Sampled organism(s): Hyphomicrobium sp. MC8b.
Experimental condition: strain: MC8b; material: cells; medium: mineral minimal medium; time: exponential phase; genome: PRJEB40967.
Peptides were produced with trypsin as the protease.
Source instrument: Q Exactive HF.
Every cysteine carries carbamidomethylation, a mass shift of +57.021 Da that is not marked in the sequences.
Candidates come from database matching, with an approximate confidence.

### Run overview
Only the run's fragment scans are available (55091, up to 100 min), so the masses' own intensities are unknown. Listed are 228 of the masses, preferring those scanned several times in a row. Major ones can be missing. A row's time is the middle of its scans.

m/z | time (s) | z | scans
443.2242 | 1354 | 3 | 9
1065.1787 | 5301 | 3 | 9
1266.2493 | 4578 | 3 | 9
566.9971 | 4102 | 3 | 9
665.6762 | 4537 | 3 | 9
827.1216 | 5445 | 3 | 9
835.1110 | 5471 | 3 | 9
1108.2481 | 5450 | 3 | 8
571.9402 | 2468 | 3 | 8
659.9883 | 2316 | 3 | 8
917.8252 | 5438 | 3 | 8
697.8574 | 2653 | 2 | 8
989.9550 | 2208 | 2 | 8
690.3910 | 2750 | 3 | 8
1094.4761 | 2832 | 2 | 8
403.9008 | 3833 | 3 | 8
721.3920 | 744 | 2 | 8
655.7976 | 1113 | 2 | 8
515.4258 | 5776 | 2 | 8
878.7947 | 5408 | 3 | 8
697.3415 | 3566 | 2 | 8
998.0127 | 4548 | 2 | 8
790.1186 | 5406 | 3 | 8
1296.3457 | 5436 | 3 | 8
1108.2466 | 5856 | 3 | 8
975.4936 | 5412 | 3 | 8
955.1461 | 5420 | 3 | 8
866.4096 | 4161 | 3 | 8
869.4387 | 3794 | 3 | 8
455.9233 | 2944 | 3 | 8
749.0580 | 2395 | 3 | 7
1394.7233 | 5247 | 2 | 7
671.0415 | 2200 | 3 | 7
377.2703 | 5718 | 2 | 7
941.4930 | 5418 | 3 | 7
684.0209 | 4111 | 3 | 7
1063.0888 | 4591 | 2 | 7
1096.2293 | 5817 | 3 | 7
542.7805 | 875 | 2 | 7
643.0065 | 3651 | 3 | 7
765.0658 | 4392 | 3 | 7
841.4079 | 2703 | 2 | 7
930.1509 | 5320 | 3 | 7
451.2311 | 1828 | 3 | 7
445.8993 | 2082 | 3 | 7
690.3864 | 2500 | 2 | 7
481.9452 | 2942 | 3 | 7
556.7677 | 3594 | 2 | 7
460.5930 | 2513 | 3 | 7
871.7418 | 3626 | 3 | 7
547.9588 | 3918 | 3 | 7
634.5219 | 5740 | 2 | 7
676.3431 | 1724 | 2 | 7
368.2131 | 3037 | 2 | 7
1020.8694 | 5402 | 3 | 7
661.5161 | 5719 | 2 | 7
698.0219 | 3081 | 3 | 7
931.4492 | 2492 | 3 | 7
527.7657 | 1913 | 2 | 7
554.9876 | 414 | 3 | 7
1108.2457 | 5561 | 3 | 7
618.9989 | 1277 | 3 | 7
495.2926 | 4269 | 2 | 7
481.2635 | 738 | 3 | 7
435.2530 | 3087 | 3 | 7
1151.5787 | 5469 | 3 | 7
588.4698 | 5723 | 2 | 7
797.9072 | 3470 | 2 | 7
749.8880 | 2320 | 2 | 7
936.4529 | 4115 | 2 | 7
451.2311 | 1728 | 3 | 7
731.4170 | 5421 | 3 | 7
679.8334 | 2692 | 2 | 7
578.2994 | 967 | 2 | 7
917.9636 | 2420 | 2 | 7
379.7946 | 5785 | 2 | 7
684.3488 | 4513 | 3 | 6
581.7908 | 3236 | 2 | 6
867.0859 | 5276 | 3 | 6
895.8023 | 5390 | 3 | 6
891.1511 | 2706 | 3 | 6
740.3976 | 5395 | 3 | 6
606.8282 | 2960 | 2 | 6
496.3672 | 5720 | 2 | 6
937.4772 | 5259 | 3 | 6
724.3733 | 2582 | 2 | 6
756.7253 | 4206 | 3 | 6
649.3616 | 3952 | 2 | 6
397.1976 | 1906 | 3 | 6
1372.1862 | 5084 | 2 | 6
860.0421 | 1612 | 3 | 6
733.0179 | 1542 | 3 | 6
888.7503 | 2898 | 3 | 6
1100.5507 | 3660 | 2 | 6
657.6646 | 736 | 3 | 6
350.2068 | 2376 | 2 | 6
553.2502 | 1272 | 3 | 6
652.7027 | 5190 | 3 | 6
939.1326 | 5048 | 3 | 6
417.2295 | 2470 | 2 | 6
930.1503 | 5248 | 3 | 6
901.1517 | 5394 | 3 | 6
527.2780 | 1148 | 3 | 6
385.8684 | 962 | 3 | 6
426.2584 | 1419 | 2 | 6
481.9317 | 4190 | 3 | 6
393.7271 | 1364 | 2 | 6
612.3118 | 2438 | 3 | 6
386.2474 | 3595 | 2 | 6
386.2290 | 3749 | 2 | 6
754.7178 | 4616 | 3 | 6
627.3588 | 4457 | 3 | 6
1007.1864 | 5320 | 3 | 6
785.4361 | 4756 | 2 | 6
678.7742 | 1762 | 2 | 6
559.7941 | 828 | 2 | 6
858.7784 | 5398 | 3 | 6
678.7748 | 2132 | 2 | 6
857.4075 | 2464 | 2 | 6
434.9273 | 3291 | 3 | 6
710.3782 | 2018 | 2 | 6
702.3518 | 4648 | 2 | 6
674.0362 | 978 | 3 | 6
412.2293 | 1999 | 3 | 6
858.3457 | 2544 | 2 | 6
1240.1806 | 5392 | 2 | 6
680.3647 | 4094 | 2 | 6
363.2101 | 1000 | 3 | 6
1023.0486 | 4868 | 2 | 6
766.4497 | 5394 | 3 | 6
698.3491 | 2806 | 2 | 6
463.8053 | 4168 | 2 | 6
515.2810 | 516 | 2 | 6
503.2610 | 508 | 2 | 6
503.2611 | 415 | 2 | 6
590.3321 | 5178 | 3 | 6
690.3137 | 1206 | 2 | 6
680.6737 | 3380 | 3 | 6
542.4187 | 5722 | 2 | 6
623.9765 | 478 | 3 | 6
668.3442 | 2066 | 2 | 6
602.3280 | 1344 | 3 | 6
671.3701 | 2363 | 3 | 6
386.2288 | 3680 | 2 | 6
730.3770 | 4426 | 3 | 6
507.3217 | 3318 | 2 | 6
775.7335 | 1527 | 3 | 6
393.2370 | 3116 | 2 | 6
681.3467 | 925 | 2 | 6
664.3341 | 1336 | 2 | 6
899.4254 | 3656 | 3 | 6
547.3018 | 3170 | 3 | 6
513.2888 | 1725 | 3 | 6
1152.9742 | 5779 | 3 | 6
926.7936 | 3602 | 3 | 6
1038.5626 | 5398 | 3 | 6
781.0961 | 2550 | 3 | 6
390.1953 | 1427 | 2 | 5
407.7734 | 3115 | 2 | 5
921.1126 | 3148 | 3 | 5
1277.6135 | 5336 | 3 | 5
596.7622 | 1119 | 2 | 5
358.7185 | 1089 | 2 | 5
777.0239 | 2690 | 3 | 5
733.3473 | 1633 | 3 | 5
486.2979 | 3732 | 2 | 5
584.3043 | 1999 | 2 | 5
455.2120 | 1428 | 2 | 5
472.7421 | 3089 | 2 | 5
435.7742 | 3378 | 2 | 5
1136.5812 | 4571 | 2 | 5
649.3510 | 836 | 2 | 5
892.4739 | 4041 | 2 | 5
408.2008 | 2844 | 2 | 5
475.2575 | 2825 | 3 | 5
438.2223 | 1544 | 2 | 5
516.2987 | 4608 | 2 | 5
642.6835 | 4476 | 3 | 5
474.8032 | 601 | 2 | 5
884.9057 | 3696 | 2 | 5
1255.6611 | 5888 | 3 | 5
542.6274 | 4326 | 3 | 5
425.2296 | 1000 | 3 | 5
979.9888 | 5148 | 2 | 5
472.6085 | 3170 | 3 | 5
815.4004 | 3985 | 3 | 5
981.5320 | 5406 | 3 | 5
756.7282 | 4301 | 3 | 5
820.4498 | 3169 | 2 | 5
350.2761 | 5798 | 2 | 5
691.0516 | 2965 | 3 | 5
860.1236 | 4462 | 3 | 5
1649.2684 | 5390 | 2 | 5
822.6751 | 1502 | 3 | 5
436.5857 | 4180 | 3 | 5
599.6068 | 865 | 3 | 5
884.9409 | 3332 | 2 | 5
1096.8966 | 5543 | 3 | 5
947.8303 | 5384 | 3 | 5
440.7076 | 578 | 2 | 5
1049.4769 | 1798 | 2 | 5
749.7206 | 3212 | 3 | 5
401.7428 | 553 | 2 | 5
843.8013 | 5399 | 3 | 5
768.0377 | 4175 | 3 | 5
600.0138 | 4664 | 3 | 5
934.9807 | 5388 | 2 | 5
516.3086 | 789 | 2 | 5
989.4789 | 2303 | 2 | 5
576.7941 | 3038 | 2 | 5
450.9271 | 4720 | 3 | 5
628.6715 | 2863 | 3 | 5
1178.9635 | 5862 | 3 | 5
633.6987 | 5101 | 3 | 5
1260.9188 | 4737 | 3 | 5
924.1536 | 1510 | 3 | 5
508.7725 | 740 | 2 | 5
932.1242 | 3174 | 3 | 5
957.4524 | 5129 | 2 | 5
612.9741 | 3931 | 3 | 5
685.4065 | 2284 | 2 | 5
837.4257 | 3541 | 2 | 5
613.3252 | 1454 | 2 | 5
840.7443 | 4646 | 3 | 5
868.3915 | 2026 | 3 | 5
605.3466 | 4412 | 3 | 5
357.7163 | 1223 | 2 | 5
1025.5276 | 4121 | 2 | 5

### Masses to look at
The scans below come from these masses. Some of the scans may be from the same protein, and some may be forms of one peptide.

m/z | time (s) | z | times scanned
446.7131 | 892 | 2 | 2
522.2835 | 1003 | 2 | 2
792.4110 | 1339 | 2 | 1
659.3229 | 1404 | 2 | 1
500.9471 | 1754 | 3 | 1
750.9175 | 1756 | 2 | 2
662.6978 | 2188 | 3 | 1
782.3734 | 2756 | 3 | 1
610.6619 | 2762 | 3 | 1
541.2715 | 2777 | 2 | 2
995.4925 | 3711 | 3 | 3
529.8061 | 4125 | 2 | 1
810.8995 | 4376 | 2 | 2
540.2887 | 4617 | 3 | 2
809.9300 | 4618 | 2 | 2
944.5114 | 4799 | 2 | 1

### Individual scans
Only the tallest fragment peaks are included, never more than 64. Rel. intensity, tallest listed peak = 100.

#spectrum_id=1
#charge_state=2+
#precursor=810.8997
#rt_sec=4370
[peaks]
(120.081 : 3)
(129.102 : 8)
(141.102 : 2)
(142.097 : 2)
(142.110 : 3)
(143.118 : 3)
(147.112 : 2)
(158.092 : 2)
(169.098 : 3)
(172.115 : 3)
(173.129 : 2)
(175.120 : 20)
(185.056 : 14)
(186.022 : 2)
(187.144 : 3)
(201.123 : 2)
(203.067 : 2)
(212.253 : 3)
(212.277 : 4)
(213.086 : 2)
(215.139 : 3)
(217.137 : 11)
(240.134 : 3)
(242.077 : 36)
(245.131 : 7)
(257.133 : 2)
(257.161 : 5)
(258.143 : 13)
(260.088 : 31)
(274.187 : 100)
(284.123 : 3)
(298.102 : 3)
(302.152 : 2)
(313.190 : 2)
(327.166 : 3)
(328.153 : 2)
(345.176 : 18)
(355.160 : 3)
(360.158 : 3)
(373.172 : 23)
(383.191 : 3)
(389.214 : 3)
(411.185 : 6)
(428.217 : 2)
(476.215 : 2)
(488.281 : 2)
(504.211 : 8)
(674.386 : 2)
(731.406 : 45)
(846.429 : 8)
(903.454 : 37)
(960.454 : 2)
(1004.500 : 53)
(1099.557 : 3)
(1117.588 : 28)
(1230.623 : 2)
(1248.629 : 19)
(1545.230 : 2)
Peptide matches:
  DSGLMLTGDGSVVDVR (confident)
From: Protein HflK (HYPDE_23878, N0B7F1, Hyphomicrobium denitrificans)
Peak assignments:
- 158.092: y1-NH3+
- 175.120: y1+
- 185.056: b2-H2O+
- 187.144: internal LT-CO
- 203.067: b2+
- 215.139: internal LT
- 217.137: internal LM-CO
- 240.134: internal SGL-H2O
- 242.077: b3-H2O+
- 245.131: internal LM
- 257.161: y2-NH3+
- 258.143: internal SGL
- 260.088: b3+
- 274.187: y2+
- 302.152: internal GLM
- 345.176: a4+
- 355.160: b4-H2O+
- 373.172: b4+
- 389.214: y3+
- 476.215: a5+
- 488.281: y4+
- 504.211: b5+
- 674.386: y6+
- 731.406: y7+
- 846.429: y8+
- 903.454: y9+
- 1004.500: y10+
- 1117.588: y11+
- 1230.623: y12-H2O+
- 1248.629: y12+

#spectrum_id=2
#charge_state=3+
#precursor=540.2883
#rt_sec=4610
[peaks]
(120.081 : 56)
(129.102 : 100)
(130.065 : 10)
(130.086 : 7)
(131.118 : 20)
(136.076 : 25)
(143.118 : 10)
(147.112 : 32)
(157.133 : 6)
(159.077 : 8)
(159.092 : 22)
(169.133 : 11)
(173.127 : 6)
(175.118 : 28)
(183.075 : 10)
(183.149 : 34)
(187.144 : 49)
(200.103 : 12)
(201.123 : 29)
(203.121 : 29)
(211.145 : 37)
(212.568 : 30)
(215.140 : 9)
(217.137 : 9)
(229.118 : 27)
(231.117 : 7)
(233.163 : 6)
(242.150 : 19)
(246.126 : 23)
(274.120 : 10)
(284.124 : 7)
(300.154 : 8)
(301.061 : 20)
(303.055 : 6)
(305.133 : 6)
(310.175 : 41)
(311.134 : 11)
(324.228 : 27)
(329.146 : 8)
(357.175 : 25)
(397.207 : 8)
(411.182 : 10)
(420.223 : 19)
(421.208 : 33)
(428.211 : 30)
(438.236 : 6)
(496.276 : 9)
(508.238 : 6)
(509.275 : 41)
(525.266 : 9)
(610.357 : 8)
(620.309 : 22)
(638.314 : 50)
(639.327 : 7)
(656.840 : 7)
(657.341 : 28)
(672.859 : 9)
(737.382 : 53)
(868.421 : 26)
Peptide matches:
  LQDAPLLMVEAQYK (confident)
From: Porin (SAMN04488557_1222, A0A1I7N3S1, Hyphomicrobium facile)
Peak assignments:
- 129.102: y1-H2O+
- 130.086: y1-NH3+
- 136.076: imm Y
- 147.112: y1+
- 242.150: b2+
- 284.124: internal DAP
- 300.154: internal VEA
- 310.175: y2+
- 311.134: internal EAQ-H2O
- 324.228: internal PLL
- 329.146: internal EAQ
- 357.175: b3+
- 397.207: internal DAPL
- 411.182: b4-NH3+
- 420.223: y3-H2O+
- 421.208: y3-NH3+
- 428.211: b4+
- 438.236: y3+
- 508.238: b5-NH3+
- 509.275: y4+
- 525.266: b5+
- 638.314: y5+
- 737.382: y6+
- 868.421: y7+

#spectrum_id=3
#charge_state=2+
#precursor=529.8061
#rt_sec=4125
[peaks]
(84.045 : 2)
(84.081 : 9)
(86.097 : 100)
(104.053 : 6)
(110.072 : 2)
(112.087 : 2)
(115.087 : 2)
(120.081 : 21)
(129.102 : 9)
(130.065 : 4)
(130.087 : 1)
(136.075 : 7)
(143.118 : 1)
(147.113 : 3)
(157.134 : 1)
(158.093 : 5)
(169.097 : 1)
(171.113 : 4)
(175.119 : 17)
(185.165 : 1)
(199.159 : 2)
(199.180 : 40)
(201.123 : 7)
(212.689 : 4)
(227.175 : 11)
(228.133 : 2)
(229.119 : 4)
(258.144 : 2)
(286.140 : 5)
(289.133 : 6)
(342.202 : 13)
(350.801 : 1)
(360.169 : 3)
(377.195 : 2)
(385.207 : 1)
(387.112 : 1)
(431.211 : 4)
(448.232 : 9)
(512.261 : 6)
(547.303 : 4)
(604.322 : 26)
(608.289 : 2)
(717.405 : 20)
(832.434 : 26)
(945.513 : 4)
Peptide matches:
  LLDLGVAAMR (confident)
From: Kef-type potassium/proton antiporter, CPA2 family (SAMN04488557_3743, A0A1I7NV94, Hyphomicrobium facile)
Peak assignments:
- 86.097: imm L/I
- 104.053: imm M
- 112.087: imm R-NH3
- 143.118: internal LG-CO
- 158.093: y1-NH3+
- 171.113: internal LG
- 175.119: y1+
- 199.180: a2+
- 201.123: internal LD-CO
- 227.175: b2+
- 228.133: internal GVA
- 229.119: internal LD
- 286.140: internal DLG
- 289.133: y2-NH3+
- 342.202: b3+
- 360.169: y3-NH3+
- 377.195: y3+
- 385.207: internal DLGV
- 431.211: y4-NH3+
- 448.232: y4+
- 547.303: y5+
- 604.322: y6+
- 717.405: y7+
- 832.434: y8+
- 945.513: y9+

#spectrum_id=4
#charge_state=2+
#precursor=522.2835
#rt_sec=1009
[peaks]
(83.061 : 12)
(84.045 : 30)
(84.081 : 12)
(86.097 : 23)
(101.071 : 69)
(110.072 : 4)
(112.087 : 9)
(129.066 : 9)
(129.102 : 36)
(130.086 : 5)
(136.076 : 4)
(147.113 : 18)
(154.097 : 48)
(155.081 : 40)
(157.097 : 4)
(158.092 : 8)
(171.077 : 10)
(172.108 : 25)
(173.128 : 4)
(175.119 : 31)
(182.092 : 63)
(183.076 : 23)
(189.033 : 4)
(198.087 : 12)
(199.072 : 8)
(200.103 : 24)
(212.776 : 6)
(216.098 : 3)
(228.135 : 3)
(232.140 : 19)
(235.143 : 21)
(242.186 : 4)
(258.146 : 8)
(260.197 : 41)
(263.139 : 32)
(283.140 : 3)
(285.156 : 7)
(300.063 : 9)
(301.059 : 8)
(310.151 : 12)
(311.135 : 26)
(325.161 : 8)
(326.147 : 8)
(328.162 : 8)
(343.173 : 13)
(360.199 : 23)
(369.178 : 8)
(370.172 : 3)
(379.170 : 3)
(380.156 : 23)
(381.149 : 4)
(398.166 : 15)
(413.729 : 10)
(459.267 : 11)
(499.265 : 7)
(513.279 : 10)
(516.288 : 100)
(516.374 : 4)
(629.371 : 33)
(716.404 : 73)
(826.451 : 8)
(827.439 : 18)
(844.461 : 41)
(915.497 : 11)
Peptide matches:
  QAQSLGVQGR (confident)
Peak assignments:
- 84.045: imm Q-NH3
- 86.097: imm L/I
- 101.071: a1+
- 112.087: imm R-NH3
- 129.102: internal GV-CO
- 157.097: internal GV
- 158.092: y1-NH3+
- 172.108: a2+
- 175.119: y1+
- 182.092: b2-H2O+
- 183.076: b2-NH3+
- 198.087: internal QS-H2O
- 200.103: b2+
- 216.098: internal QS
- 228.135: internal VQ
- 232.140: y2+
- 258.146: internal SLG
- 285.156: internal GVQ
- 310.151: b3-H2O+
- 311.135: b3-NH3+
- 328.162: b3+
- 343.173: y3-NH3+
- 360.199: y3+
- 398.166: b4-NH3+
- 413.729: y8-H2O++
- 459.267: y4+
- 499.265: y5-NH3+
- 513.279: prec-H2O++
- 516.288: y5+
- 629.371: y6+
- 716.404: y7+
- 826.451: y8-H2O+
- 827.439: y8-NH3+
- 844.461: y8+
- 915.497: y9+

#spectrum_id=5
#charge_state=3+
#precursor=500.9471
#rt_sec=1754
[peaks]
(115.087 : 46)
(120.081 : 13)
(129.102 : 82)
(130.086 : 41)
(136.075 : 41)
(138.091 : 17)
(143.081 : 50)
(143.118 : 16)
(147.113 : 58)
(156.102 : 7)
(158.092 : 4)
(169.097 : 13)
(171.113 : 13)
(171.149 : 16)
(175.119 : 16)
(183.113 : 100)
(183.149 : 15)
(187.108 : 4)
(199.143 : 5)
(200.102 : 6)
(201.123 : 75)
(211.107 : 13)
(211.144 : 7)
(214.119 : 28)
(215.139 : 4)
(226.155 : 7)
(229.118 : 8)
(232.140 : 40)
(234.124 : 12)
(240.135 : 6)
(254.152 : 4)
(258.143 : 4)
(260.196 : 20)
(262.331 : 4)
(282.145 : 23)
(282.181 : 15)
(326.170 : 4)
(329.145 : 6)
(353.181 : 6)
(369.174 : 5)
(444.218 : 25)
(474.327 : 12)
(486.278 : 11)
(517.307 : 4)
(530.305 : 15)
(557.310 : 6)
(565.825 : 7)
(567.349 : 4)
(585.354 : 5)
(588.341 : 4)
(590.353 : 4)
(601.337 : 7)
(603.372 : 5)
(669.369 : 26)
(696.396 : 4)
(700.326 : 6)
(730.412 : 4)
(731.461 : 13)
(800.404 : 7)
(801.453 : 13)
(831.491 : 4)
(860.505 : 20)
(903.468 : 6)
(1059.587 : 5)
Peptide matches:
  EVAAAAQEKETLIK (confident)
From: Protein HflK (HYPDE_23878, N0B7F1, Hyphomicrobium denitrificans)
Peak assignments:
- 129.102: y1-H2O+
- 130.086: y1-NH3+
- 147.113: y1+
- 201.123: a2+
- 211.107: b2-H2O+
- 214.119: internal AAA
- 229.118: b2+
- 260.196: y2+
- 282.145: b3-H2O+
- 329.145: internal AQE
- 353.181: b4-H2O+
- 474.327: y4+
- 486.278: y8-NH3++
- 530.305: y9++
- 557.310: y10-NH3++
- 565.825: y10++
- 585.354: y5-H2O+
- 601.337: y11++
- 603.372: y5+
- 731.461: y6+
- 860.505: y7+

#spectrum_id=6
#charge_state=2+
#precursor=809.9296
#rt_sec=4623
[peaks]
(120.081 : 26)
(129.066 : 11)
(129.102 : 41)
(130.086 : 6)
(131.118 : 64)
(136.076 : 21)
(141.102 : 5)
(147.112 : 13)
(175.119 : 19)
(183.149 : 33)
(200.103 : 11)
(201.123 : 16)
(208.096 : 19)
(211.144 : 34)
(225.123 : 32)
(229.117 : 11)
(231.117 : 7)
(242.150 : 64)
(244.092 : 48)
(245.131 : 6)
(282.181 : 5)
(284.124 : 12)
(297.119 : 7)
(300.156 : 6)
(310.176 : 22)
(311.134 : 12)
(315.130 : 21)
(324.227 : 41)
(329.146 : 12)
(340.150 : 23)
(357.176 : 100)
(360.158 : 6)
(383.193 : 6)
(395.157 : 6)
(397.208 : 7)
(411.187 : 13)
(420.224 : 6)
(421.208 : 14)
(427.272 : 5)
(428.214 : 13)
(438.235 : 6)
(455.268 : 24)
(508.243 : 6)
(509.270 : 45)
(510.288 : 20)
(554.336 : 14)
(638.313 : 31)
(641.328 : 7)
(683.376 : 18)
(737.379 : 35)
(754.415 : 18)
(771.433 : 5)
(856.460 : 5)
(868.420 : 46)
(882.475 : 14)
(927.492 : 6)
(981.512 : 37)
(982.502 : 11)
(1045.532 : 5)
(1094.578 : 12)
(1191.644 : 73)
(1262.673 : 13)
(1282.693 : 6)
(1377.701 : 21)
The same neutral mass as scan 2, in a different charge state and at about the same time. The peaks in common include that scan's b4+, y1+, y2+, y3+, y4+, y5+, y6+ and y7+.
Peptide matches:
  LQDAPLLMVEAQYK (confident)
From: Porin (SAMN04488557_1222, A0A1I7N3S1, Hyphomicrobium facile)
Peak assignments:
- 129.102: y1-H2O+
- 130.086: y1-NH3+
- 136.076: imm Y
- 147.112: y1+
- 183.149: internal PL-CO
- 200.103: internal AQ
- 201.123: internal VE-CO
- 211.144: internal PL
- 225.123: b2-NH3+
- 229.117: internal VE
- 231.117: internal MV
- 242.150: b2+
- 244.092: internal QD
- 245.131: internal LM
- 282.181: internal APL
- 284.124: internal DAP
- 300.156: internal VEA
- 310.176: y2+
- 311.134: internal EAQ-H2O
- 315.130: internal QDA
- 324.227: internal PLL
- 329.146: internal EAQ
- 340.150: b3-NH3+
- 357.176: b3+
- 360.158: internal MVE
- 397.208: internal DAPL
- 411.187: b4-NH3+
- 420.224: y3-H2O+
- 421.208: y3-NH3+
- 428.214: b4+
- 438.235: y3+
- 455.268: internal PLLM
- 508.243: b5-NH3+
- 509.270: y4+
- 554.336: internal PLLMV
- 638.313: y5+
- 683.376: internal PLLMVE
- 737.379: y6+
- 868.420: y7+
- 882.475: b8+
- 981.512: y8+
- 1094.578: y9+
- 1191.644: y10+
- 1262.673: y11+
- 1377.701: y12+

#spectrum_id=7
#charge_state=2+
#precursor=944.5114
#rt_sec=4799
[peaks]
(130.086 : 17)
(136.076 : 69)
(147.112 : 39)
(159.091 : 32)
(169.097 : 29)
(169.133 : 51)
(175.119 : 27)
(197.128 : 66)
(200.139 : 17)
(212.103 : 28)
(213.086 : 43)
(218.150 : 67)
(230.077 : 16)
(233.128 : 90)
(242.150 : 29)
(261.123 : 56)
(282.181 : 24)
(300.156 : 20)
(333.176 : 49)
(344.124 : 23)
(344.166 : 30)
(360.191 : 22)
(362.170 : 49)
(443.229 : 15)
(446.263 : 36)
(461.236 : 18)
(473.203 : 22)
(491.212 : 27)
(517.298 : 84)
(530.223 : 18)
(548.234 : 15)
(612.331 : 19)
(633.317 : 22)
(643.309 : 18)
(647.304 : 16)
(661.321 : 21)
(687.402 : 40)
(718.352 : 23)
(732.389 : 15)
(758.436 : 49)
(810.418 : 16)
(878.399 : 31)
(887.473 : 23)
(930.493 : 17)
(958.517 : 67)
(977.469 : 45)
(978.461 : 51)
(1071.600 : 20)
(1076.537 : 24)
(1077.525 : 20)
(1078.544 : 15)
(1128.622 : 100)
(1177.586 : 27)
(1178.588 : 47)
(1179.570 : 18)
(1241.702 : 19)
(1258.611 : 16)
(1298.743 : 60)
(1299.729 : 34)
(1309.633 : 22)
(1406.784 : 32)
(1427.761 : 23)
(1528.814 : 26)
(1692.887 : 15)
Peptide matches: unassigned

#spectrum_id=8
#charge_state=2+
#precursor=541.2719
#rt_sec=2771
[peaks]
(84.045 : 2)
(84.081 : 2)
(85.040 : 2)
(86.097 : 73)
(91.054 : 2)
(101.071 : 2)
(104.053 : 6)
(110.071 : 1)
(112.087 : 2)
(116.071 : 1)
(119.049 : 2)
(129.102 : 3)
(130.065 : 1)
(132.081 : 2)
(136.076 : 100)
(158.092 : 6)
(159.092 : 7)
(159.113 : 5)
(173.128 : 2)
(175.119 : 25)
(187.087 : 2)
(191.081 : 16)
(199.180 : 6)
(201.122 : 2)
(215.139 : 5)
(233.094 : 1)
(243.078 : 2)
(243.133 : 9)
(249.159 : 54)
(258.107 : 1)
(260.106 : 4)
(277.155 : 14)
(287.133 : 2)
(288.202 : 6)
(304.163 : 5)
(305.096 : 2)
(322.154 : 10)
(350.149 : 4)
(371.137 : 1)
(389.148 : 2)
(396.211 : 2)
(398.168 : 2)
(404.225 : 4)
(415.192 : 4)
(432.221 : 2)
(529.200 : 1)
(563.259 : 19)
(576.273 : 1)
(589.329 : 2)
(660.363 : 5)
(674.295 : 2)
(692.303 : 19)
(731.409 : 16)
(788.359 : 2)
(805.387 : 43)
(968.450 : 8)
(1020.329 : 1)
Peptide matches:
  LYLEMQER (confident)
From: Protein HflK (HYPDE_23878, N0B7F1, Hyphomicrobium denitrificans)
Peak assignments:
- 84.045: imm E-H2O
- 86.097: imm L/I
- 101.071: imm Q
- 104.053: imm M
- 112.087: imm R-NH3
- 136.076: imm Y
- 158.092: y1-NH3+
- 175.119: y1+
- 215.139: internal LE-CO
- 243.133: internal LE
- 249.159: a2+
- 258.107: internal QE
- 260.106: internal MQ
- 277.155: b2+
- 287.133: y2-NH3+
- 304.163: y2+
- 371.137: internal EMQ-H2O
- 389.148: internal EMQ
- 415.192: y3-NH3+
- 432.221: y3+
- 563.259: y4+
- 674.295: y5-H2O+
- 692.303: y5+
- 788.359: y6-NH3+
- 805.387: y6+
- 968.450: y7+

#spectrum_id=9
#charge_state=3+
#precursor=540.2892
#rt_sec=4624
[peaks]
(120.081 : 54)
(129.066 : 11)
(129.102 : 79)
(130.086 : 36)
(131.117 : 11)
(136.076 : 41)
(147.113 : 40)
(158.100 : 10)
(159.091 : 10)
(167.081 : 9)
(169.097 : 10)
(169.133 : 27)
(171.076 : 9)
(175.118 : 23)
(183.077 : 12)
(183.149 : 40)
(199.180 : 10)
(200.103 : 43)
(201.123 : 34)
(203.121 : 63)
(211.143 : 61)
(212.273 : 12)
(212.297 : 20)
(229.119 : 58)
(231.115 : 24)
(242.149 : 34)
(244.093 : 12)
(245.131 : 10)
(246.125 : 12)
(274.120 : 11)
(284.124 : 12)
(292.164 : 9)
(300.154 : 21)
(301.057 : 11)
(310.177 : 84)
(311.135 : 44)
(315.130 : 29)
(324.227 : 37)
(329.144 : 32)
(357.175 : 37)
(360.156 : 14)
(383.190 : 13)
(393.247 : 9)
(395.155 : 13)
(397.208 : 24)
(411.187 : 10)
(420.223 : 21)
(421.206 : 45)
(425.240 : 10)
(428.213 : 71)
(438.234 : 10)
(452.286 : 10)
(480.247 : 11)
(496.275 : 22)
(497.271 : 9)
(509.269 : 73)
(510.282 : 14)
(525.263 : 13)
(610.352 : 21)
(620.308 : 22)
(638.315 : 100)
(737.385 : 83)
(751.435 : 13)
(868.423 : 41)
Same neutral mass as scan 6, in a different charge state and at about the same time. Shared peaks include scan 6's b4+, y1+, y2+, y3+, y4+, y5+, y6+ and y7+.
Peptide matches:
  LQDAPLLMVEAQYK (confident)
From: Porin (SAMN04488557_1222, A0A1I7N3S1, Hyphomicrobium facile)
Peak assignments:
- 129.102: y1-H2O+
- 130.086: y1-NH3+
- 136.076: imm Y
- 147.113: y1+
- 169.097: internal AP
- 183.149: internal PL-CO
- 200.103: internal AQ
- 201.123: internal VE-CO
- 203.121: internal MV-CO
- 211.143: internal PL
- 229.119: internal VE
- 231.115: internal MV
- 242.149: b2+
- 244.093: internal QD
- 245.131: internal LM
- 284.124: internal DAP
- 292.164: y2-H2O+
- 300.154: internal VEA
- 310.177: y2+
- 311.135: internal EAQ-H2O
- 315.130: internal QDA
- 324.227: internal PLL
- 329.144: internal EAQ
- 357.175: b3+
- 360.156: internal MVE
- 397.208: internal DAPL
- 411.187: b4-NH3+
- 420.223: y3-H2O+
- 421.206: y3-NH3+
- 428.213: b4+
- 438.234: y3+
- 497.271: a5+
- 509.269: y4+
- 525.263: b5+
- 620.308: y5-H2O+
- 638.315: y5+
- 737.385: y6+
- 751.435: b7+
- 868.423: y7+

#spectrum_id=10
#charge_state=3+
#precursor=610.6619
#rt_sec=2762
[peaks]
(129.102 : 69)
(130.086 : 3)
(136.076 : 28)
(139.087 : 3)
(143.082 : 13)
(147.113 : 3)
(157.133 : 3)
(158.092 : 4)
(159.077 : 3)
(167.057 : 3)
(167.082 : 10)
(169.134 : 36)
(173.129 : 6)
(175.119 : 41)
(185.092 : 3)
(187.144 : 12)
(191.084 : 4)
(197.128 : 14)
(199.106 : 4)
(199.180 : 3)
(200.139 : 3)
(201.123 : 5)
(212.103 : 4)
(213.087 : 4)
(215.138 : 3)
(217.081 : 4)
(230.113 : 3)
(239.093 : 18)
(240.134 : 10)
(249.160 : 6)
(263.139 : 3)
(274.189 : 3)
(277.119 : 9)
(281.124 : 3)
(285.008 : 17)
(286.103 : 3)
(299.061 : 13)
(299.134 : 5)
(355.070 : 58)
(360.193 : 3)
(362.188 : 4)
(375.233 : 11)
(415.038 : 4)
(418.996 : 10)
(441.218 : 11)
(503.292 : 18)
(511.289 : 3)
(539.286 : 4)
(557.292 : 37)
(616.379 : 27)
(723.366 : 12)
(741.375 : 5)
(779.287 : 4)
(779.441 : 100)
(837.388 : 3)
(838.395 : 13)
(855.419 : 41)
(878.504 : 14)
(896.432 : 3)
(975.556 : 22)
Peptide matches:
  KIEADPSNPVYLQTVR (confident)
From: Two-component system, OmpR family, phosphate regulon response regulator OmpR (SAMN04488557_0783, A0A1I7MYQ8, Hyphomicrobium facile)
Peak assignments:
- 136.076: imm Y
- 158.092: y1-NH3+
- 167.082: internal PS-H2O
- 169.134: internal PV-CO
- 173.129: internal TV-CO
- 175.119: y1+
- 185.092: internal PS
- 197.128: internal PV
- 201.123: internal TV
- 212.103: internal NP
- 213.087: internal DP
- 230.113: internal QT
- 263.139: internal VY
- 274.189: y2+
- 281.124: internal PSN-H2O
- 299.134: internal PSN
- 360.193: internal PVY
- 362.188: b7-H2O++
- 375.233: y3+
- 503.292: y4+
- 539.286: b5-H2O+
- 557.292: b5+
- 616.379: y5+
- 723.366: b7-H2O+
- 741.375: b7+
- 779.441: y6+
- 838.395: b8-NH3+
- 855.419: b8+
- 878.504: y7+
- 975.556: y8+

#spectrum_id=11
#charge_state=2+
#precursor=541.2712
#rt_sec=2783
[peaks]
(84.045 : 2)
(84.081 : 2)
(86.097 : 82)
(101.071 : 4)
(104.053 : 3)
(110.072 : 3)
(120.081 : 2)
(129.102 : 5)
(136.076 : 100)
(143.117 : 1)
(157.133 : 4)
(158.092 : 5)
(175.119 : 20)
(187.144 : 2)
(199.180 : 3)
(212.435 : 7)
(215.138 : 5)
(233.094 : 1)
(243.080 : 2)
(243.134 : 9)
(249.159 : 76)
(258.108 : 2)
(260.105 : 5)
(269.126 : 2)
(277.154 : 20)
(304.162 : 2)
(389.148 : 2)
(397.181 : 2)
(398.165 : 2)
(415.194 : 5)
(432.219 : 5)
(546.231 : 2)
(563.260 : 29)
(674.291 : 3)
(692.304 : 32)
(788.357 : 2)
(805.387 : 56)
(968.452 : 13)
Same precursor as scan 8 and at about the same time. Recurring here: that scan's b2+, y1+, y2+, y3+, y4+, y5+, y6+ and y7+.
Peptide matches:
  LYLEMQER (confident)
From: Protein HflK (HYPDE_23878, N0B7F1, Hyphomicrobium denitrificans)
Peak assignments:
- 84.045: imm E-H2O
- 86.097: imm L/I
- 101.071: imm Q
- 104.053: imm M
- 136.076: imm Y
- 158.092: y1-NH3+
- 175.119: y1+
- 215.138: internal LE-CO
- 243.134: internal LE
- 249.159: a2+
- 258.108: internal QE
- 260.105: internal MQ
- 277.154: b2+
- 304.162: y2+
- 389.148: internal EMQ
- 415.194: y3-NH3+
- 432.219: y3+
- 546.231: y4-NH3+
- 563.260: y4+
- 674.291: y5-H2O+
- 692.304: y5+
- 788.357: y6-NH3+
- 805.387: y6+
- 968.452: y7+

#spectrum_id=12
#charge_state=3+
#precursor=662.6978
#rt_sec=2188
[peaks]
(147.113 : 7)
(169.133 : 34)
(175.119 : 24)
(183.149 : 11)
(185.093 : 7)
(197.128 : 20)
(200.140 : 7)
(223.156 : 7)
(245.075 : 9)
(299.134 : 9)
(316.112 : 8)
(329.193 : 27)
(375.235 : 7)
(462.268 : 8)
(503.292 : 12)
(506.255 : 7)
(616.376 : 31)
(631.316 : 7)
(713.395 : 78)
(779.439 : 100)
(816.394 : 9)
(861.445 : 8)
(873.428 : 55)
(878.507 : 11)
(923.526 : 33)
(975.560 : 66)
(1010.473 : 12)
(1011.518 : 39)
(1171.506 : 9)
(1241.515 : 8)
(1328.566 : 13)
Against scan 10, this peptide measures about 156.11 Da heavier. The peaks in common include that scan's y1+, y3+, y4+, y5+, y6+, y7+ and y8+. Moved by the same mass: scan 10's b5+ to 713.395 (b6+ here), b8+ to 1011.518 (b9+ here).
Peptide matches:
  RKIEADPSNPVYLQTVR (confident)
From: Two-component system, OmpR family, phosphate regulon response regulator OmpR (SAMN04488557_0783, A0A1I7MYQ8, Hyphomicrobium facile)
Peak assignments:
- 169.133: internal PV-CO
- 175.119: y1+
- 185.093: internal PS
- 197.128: internal PV
- 299.134: internal PSN
- 316.112: internal EAD
- 375.235: y3+
- 503.292: y4+
- 616.376: y5+
- 713.395: b6+
- 779.439: y6+
- 878.507: y7+
- 975.560: y8+
- 1011.518: b9+

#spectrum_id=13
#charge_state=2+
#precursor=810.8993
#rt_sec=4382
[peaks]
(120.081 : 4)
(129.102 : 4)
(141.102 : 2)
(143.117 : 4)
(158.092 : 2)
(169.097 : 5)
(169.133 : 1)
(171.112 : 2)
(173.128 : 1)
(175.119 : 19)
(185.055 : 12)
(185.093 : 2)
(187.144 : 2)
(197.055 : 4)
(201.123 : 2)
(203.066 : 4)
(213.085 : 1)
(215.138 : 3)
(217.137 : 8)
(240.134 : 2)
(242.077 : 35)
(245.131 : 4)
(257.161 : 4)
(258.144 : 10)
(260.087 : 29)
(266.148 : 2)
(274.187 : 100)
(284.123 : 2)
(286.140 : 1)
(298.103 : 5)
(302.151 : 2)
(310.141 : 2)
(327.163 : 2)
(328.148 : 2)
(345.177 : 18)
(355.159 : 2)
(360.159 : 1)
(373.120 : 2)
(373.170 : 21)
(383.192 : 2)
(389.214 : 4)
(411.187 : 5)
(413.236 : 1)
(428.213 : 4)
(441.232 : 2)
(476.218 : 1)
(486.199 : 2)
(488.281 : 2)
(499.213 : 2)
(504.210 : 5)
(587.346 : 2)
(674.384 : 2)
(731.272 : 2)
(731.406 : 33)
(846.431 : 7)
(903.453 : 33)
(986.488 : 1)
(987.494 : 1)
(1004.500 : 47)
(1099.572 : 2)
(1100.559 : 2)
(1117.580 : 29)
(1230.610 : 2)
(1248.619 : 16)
The same precursor as scan 1 and at about the same time. The peaks in common include that scan's y4+, y6+, y7+, y8+, y9+, y10+, y11+ and y12+.
Peptide matches:
  DSGLMLTGDGSVVDVR (confident)
From: Protein HflK (HYPDE_23878, N0B7F1, Hyphomicrobium denitrificans)
Peak assignments:
- 143.117: internal GL-CO
- 158.092: y1-NH3+
- 171.112: internal GL
- 175.119: y1+
- 185.055: b2-H2O+
- 187.144: internal LT-CO
- 203.066: b2+
- 215.138: internal LT
- 217.137: internal LM-CO
- 240.134: internal SGL-H2O
- 242.077: b3-H2O+
- 245.131: internal LM
- 257.161: y2-NH3+
- 258.144: internal SGL
- 260.087: b3+
- 274.187: y2+
- 302.151: internal GLM
- 345.177: a4+
- 355.159: b4-H2O+
- 373.170: b4+
- 389.214: y3+
- 413.236: internal VVDV
- 476.218: a5+
- 486.199: b5-H2O+
- 488.281: y4+
- 504.210: b5+
- 587.346: y5+
- 674.384: y6+
- 731.406: y7+
- 846.431: y8+
- 903.453: y9+
- 986.488: y10-H2O+
- 987.494: y10-H2O+ iso1
- 1004.500: y10+
- 1099.572: y11-H2O+
- 1100.559: y11-NH3+
- 1117.580: y11+
- 1230.610: y12-H2O+
- 1248.619: y12+

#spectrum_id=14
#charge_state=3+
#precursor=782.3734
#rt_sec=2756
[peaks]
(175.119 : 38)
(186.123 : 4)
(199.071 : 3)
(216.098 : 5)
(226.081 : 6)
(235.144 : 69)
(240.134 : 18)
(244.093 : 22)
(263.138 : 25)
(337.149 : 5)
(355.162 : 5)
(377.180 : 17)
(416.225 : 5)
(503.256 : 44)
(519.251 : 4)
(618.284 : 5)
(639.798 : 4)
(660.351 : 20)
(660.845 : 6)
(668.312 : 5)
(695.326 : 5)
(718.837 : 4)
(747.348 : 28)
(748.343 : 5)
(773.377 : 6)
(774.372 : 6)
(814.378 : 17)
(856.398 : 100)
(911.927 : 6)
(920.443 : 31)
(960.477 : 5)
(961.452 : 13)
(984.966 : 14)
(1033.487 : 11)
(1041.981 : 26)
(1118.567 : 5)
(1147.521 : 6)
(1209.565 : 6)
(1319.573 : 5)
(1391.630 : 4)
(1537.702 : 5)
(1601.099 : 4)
Peptide matches: no reliable match

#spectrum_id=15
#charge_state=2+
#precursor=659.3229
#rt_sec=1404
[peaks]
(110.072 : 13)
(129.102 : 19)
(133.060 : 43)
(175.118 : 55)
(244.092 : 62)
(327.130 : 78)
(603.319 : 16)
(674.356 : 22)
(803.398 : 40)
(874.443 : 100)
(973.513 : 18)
Peptide matches:
  DQTVAEATGQAAR (confident)
From: Protein HflK (HYPDE_23878, N0B7F1, Hyphomicrobium denitrificans)
Peak assignments:
- 175.118: y1+
- 244.092: b2+
- 327.130: b3-H2O+
- 603.319: y6+
- 674.356: y7+
- 803.398: y8+
- 874.443: y9+

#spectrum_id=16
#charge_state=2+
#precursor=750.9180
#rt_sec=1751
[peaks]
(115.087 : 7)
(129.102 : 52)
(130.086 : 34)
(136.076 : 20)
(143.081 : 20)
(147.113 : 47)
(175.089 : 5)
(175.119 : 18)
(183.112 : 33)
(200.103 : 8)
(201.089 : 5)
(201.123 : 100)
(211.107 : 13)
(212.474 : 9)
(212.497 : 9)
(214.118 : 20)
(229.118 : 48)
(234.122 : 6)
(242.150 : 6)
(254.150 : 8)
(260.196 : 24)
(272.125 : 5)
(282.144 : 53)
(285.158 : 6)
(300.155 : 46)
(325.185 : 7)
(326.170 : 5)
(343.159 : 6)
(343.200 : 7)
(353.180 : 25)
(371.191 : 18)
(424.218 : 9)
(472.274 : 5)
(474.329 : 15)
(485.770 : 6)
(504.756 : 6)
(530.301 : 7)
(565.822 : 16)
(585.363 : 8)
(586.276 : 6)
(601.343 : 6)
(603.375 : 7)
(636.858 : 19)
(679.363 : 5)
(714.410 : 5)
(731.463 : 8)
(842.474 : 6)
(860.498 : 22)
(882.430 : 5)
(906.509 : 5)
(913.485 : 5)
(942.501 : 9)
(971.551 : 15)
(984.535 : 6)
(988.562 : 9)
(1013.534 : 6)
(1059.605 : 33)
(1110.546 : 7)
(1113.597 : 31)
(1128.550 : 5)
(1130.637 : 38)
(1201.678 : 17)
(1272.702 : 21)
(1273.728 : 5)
The same neutral mass as scan 5, in a different charge state and at about the same time. Recurring here: that scan's y2+, y4+, y5+, y6+, y7+, y9++, y10++ and y11++.
Peptide matches:
  EVAAAAQEKETLIK (confident)
From: Protein HflK (HYPDE_23878, N0B7F1, Hyphomicrobium denitrificans)
Peak assignments:
- 115.087: internal AA-CO
- 129.102: y1-H2O+
- 130.086: y1-NH3+
- 143.081: internal AA
- 147.113: y1+
- 200.103: internal AQ
- 201.123: a2+
- 211.107: b2-H2O+
- 214.118: internal AAA
- 229.118: b2+
- 242.150: internal VAA
- 260.196: y2+
- 282.144: b3-H2O+
- 300.155: b3+
- 353.180: b4-H2O+
- 371.191: b4+
- 424.218: b5-H2O+
- 472.274: internal KETL
- 474.329: y4+
- 530.301: y9++
- 565.822: y10++
- 585.363: y5-H2O+
- 601.343: y11++
- 603.375: y5+
- 636.858: y12++
- 731.463: y6+
- 860.498: y7+
- 971.551: y8-NH3+
- 988.562: y8+
- 1059.605: y9+
- 1110.546: b11-H2O+
- 1113.597: y10-NH3+
- 1128.550: b11+
- 1130.637: y10+
- 1201.678: y11+
- 1272.702: y12+

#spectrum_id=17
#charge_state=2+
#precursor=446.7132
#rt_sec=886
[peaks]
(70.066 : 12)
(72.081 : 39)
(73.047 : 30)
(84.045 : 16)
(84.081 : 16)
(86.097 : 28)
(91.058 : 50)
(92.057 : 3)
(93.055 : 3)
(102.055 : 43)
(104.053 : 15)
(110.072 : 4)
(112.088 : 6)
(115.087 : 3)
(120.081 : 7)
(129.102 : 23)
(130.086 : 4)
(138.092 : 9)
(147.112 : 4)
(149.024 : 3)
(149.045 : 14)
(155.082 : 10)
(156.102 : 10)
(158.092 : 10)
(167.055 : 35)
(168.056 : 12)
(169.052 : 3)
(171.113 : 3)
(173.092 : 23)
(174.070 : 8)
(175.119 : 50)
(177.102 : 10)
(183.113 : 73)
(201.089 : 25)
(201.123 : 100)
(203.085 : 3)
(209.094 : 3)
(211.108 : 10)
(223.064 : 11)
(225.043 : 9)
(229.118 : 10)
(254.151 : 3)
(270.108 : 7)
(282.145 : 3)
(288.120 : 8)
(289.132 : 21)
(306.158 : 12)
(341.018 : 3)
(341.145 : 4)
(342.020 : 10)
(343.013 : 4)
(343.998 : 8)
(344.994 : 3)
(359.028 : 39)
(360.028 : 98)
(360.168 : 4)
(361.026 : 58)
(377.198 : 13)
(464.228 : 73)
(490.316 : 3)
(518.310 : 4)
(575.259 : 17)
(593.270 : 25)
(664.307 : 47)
Peptide matches:
  EVAESAMR (confident)
From: Protein HflK (HYPDE_23878, N0B7F1, Hyphomicrobium denitrificans)
Peak assignments:
- 72.081: imm V
- 84.045: imm E-H2O
- 102.055: a1+
- 104.053: imm M
- 112.088: imm R-NH3
- 158.092: y1-NH3+
- 171.113: internal VA
- 173.092: internal AE-CO
- 175.119: y1+
- 201.089: internal AE
- 201.123: a2+
- 203.085: internal AM
- 211.108: b2-H2O+
- 229.118: b2+
- 270.108: internal AES-H2O
- 282.145: b3-H2O+
- 288.120: internal AES
- 289.132: y2-NH3+
- 306.158: y2+
- 360.168: y3-NH3+
- 377.198: y3+
- 464.228: y4+
- 575.259: y5-H2O+
- 593.270: y5+
- 664.307: y6+

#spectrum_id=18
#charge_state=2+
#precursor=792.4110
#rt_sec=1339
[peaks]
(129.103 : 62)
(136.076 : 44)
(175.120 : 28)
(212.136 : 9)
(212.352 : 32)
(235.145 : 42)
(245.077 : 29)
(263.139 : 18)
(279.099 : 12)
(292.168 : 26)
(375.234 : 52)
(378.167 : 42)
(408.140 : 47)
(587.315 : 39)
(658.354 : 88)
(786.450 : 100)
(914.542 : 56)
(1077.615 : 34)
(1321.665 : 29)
Peptide matches:
  VYDEYKKAPDVTR (confident)
From: Protein HflK (HYPDE_23878, N0B7F1, Hyphomicrobium denitrificans)
Peak assignments:
- 136.076: imm Y
- 175.120: y1+
- 235.145: a2+
- 245.077: internal DE
- 263.139: b2+
- 279.099: internal YD
- 292.168: internal YK
- 375.234: y3+
- 378.167: b3+
- 408.140: internal YDE
- 587.315: y5+
- 658.354: y6+
- 786.450: y7+
- 914.542: y8+
- 1077.615: y9+
- 1321.665: y11+

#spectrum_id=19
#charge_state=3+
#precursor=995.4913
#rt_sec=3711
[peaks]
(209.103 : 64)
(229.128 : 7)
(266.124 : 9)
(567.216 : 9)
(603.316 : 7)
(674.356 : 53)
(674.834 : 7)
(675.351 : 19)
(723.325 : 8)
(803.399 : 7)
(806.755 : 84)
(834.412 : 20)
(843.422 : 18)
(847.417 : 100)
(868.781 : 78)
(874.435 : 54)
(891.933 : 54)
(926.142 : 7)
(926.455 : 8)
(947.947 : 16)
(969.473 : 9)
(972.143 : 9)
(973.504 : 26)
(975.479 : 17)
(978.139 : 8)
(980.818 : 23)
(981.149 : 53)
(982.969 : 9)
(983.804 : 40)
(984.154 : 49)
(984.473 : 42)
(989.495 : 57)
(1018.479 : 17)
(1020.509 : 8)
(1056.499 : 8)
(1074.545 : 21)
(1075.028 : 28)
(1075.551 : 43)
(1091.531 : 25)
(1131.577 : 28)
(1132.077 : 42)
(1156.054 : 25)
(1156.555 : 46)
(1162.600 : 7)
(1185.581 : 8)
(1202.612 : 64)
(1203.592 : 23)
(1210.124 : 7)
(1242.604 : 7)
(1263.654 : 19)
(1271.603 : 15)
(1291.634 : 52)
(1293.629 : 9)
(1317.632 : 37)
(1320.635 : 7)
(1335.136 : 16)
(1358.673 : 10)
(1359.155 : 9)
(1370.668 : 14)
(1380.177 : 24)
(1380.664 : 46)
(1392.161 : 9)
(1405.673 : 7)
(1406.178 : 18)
Against scan 15, this peptide measures about 1666.82 Da heavier. Recurring here: that scan's y6+, y7+, y8+ and y9+.
Peptide matches:
  AHGEADRIVAAAEGYRDQTVAEATGQAAR (confident)
From: Protein HflK (HYPDE_23878, N0B7F1, Hyphomicrobium denitrificans)
Peak assignments:
- 209.103: b2+
- 229.128: y2-NH3+
- 266.124: b3+
- 603.316: y6+
- 674.356: y7+
- 674.834: b14++
- 803.399: y8+
- 834.412: b16++
- 847.417: y16++
- 874.435: y9+
- 891.933: b17++
- 973.504: y10+
- 982.969: y19++
- 989.495: prec-H2O+++
- 1018.479: y20++
- 1020.509: b10+
- 1074.545: y11+
- 1091.531: b21++
- 1156.054: b22++
- 1156.555: b22++ iso1
- 1162.600: b12+
- 1185.581: y12-NH3+
- 1202.612: y12+
- 1291.634: b13+
- 1317.632: y13+
- 1380.177: y27-NH3++
- 1405.673: b28++
- 1406.178: b28++ iso1

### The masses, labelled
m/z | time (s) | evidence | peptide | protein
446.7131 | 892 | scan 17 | EVAESAMR | Protein HflK (N0B7F1)
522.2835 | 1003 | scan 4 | QAQSLGVQGR | -
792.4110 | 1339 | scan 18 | VYDEYKKAPDVTR | Protein HflK (N0B7F1)
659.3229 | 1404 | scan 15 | DQTVAEATGQAAR | Protein HflK (N0B7F1)
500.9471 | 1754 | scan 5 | EVAAAAQEKETLIK | Protein HflK (N0B7F1)
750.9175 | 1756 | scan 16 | EVAAAAQEKETLIK | Protein HflK (N0B7F1)
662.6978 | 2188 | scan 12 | RKIEADPSNPVYLQTVR | Two-component system, OmpR family, phosphate regulon response regulator OmpR (A0A1I7MYQ8)
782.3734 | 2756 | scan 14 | not assigned | -
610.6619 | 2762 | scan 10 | KIEADPSNPVYLQTVR | Two-component system, OmpR family, phosphate regulon response regulator OmpR (A0A1I7MYQ8)
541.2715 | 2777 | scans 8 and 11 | LYLEMQER | Protein HflK (N0B7F1)
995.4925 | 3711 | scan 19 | AHGEADRIVAAAEGYRDQTVAEATGQAAR | Protein HflK (N0B7F1)
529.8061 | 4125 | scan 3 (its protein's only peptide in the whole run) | LLDLGVAAMR | Kef-type potassium/proton antiporter, CPA2 family (A0A1I7NV94) (rests on one peptide)
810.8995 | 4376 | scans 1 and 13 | DSGLMLTGDGSVVDVR | Protein HflK (N0B7F1)
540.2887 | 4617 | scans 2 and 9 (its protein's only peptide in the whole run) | LQDAPLLMVEAQYK | Porin (A0A1I7N3S1) (rests on one peptide)
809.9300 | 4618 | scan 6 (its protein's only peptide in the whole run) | LQDAPLLMVEAQYK | Porin (A0A1I7N3S1) (rests on one peptide)
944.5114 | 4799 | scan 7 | not assigned | -

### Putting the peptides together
- Scans 1, 5, 8, 11, 13, 15, 16, 17, 18 and 19: 7 peptides of Protein HflK (HYPDE_23878, N0B7F1, Hyphomicrobium denitrificans). These scans cover residues 154-169, 204-211, 271-284, 297-325, 329-341 and 344-351 of its 388 residues.
- Scans 10 and 12: 2 peptides of Two-component system, OmpR family, phosphate regulon response regulator OmpR (SAMN04488557_0783, A0A1I7MYQ8, Hyphomicrobium facile). These scans cover residues 209-225 of its 234 residues.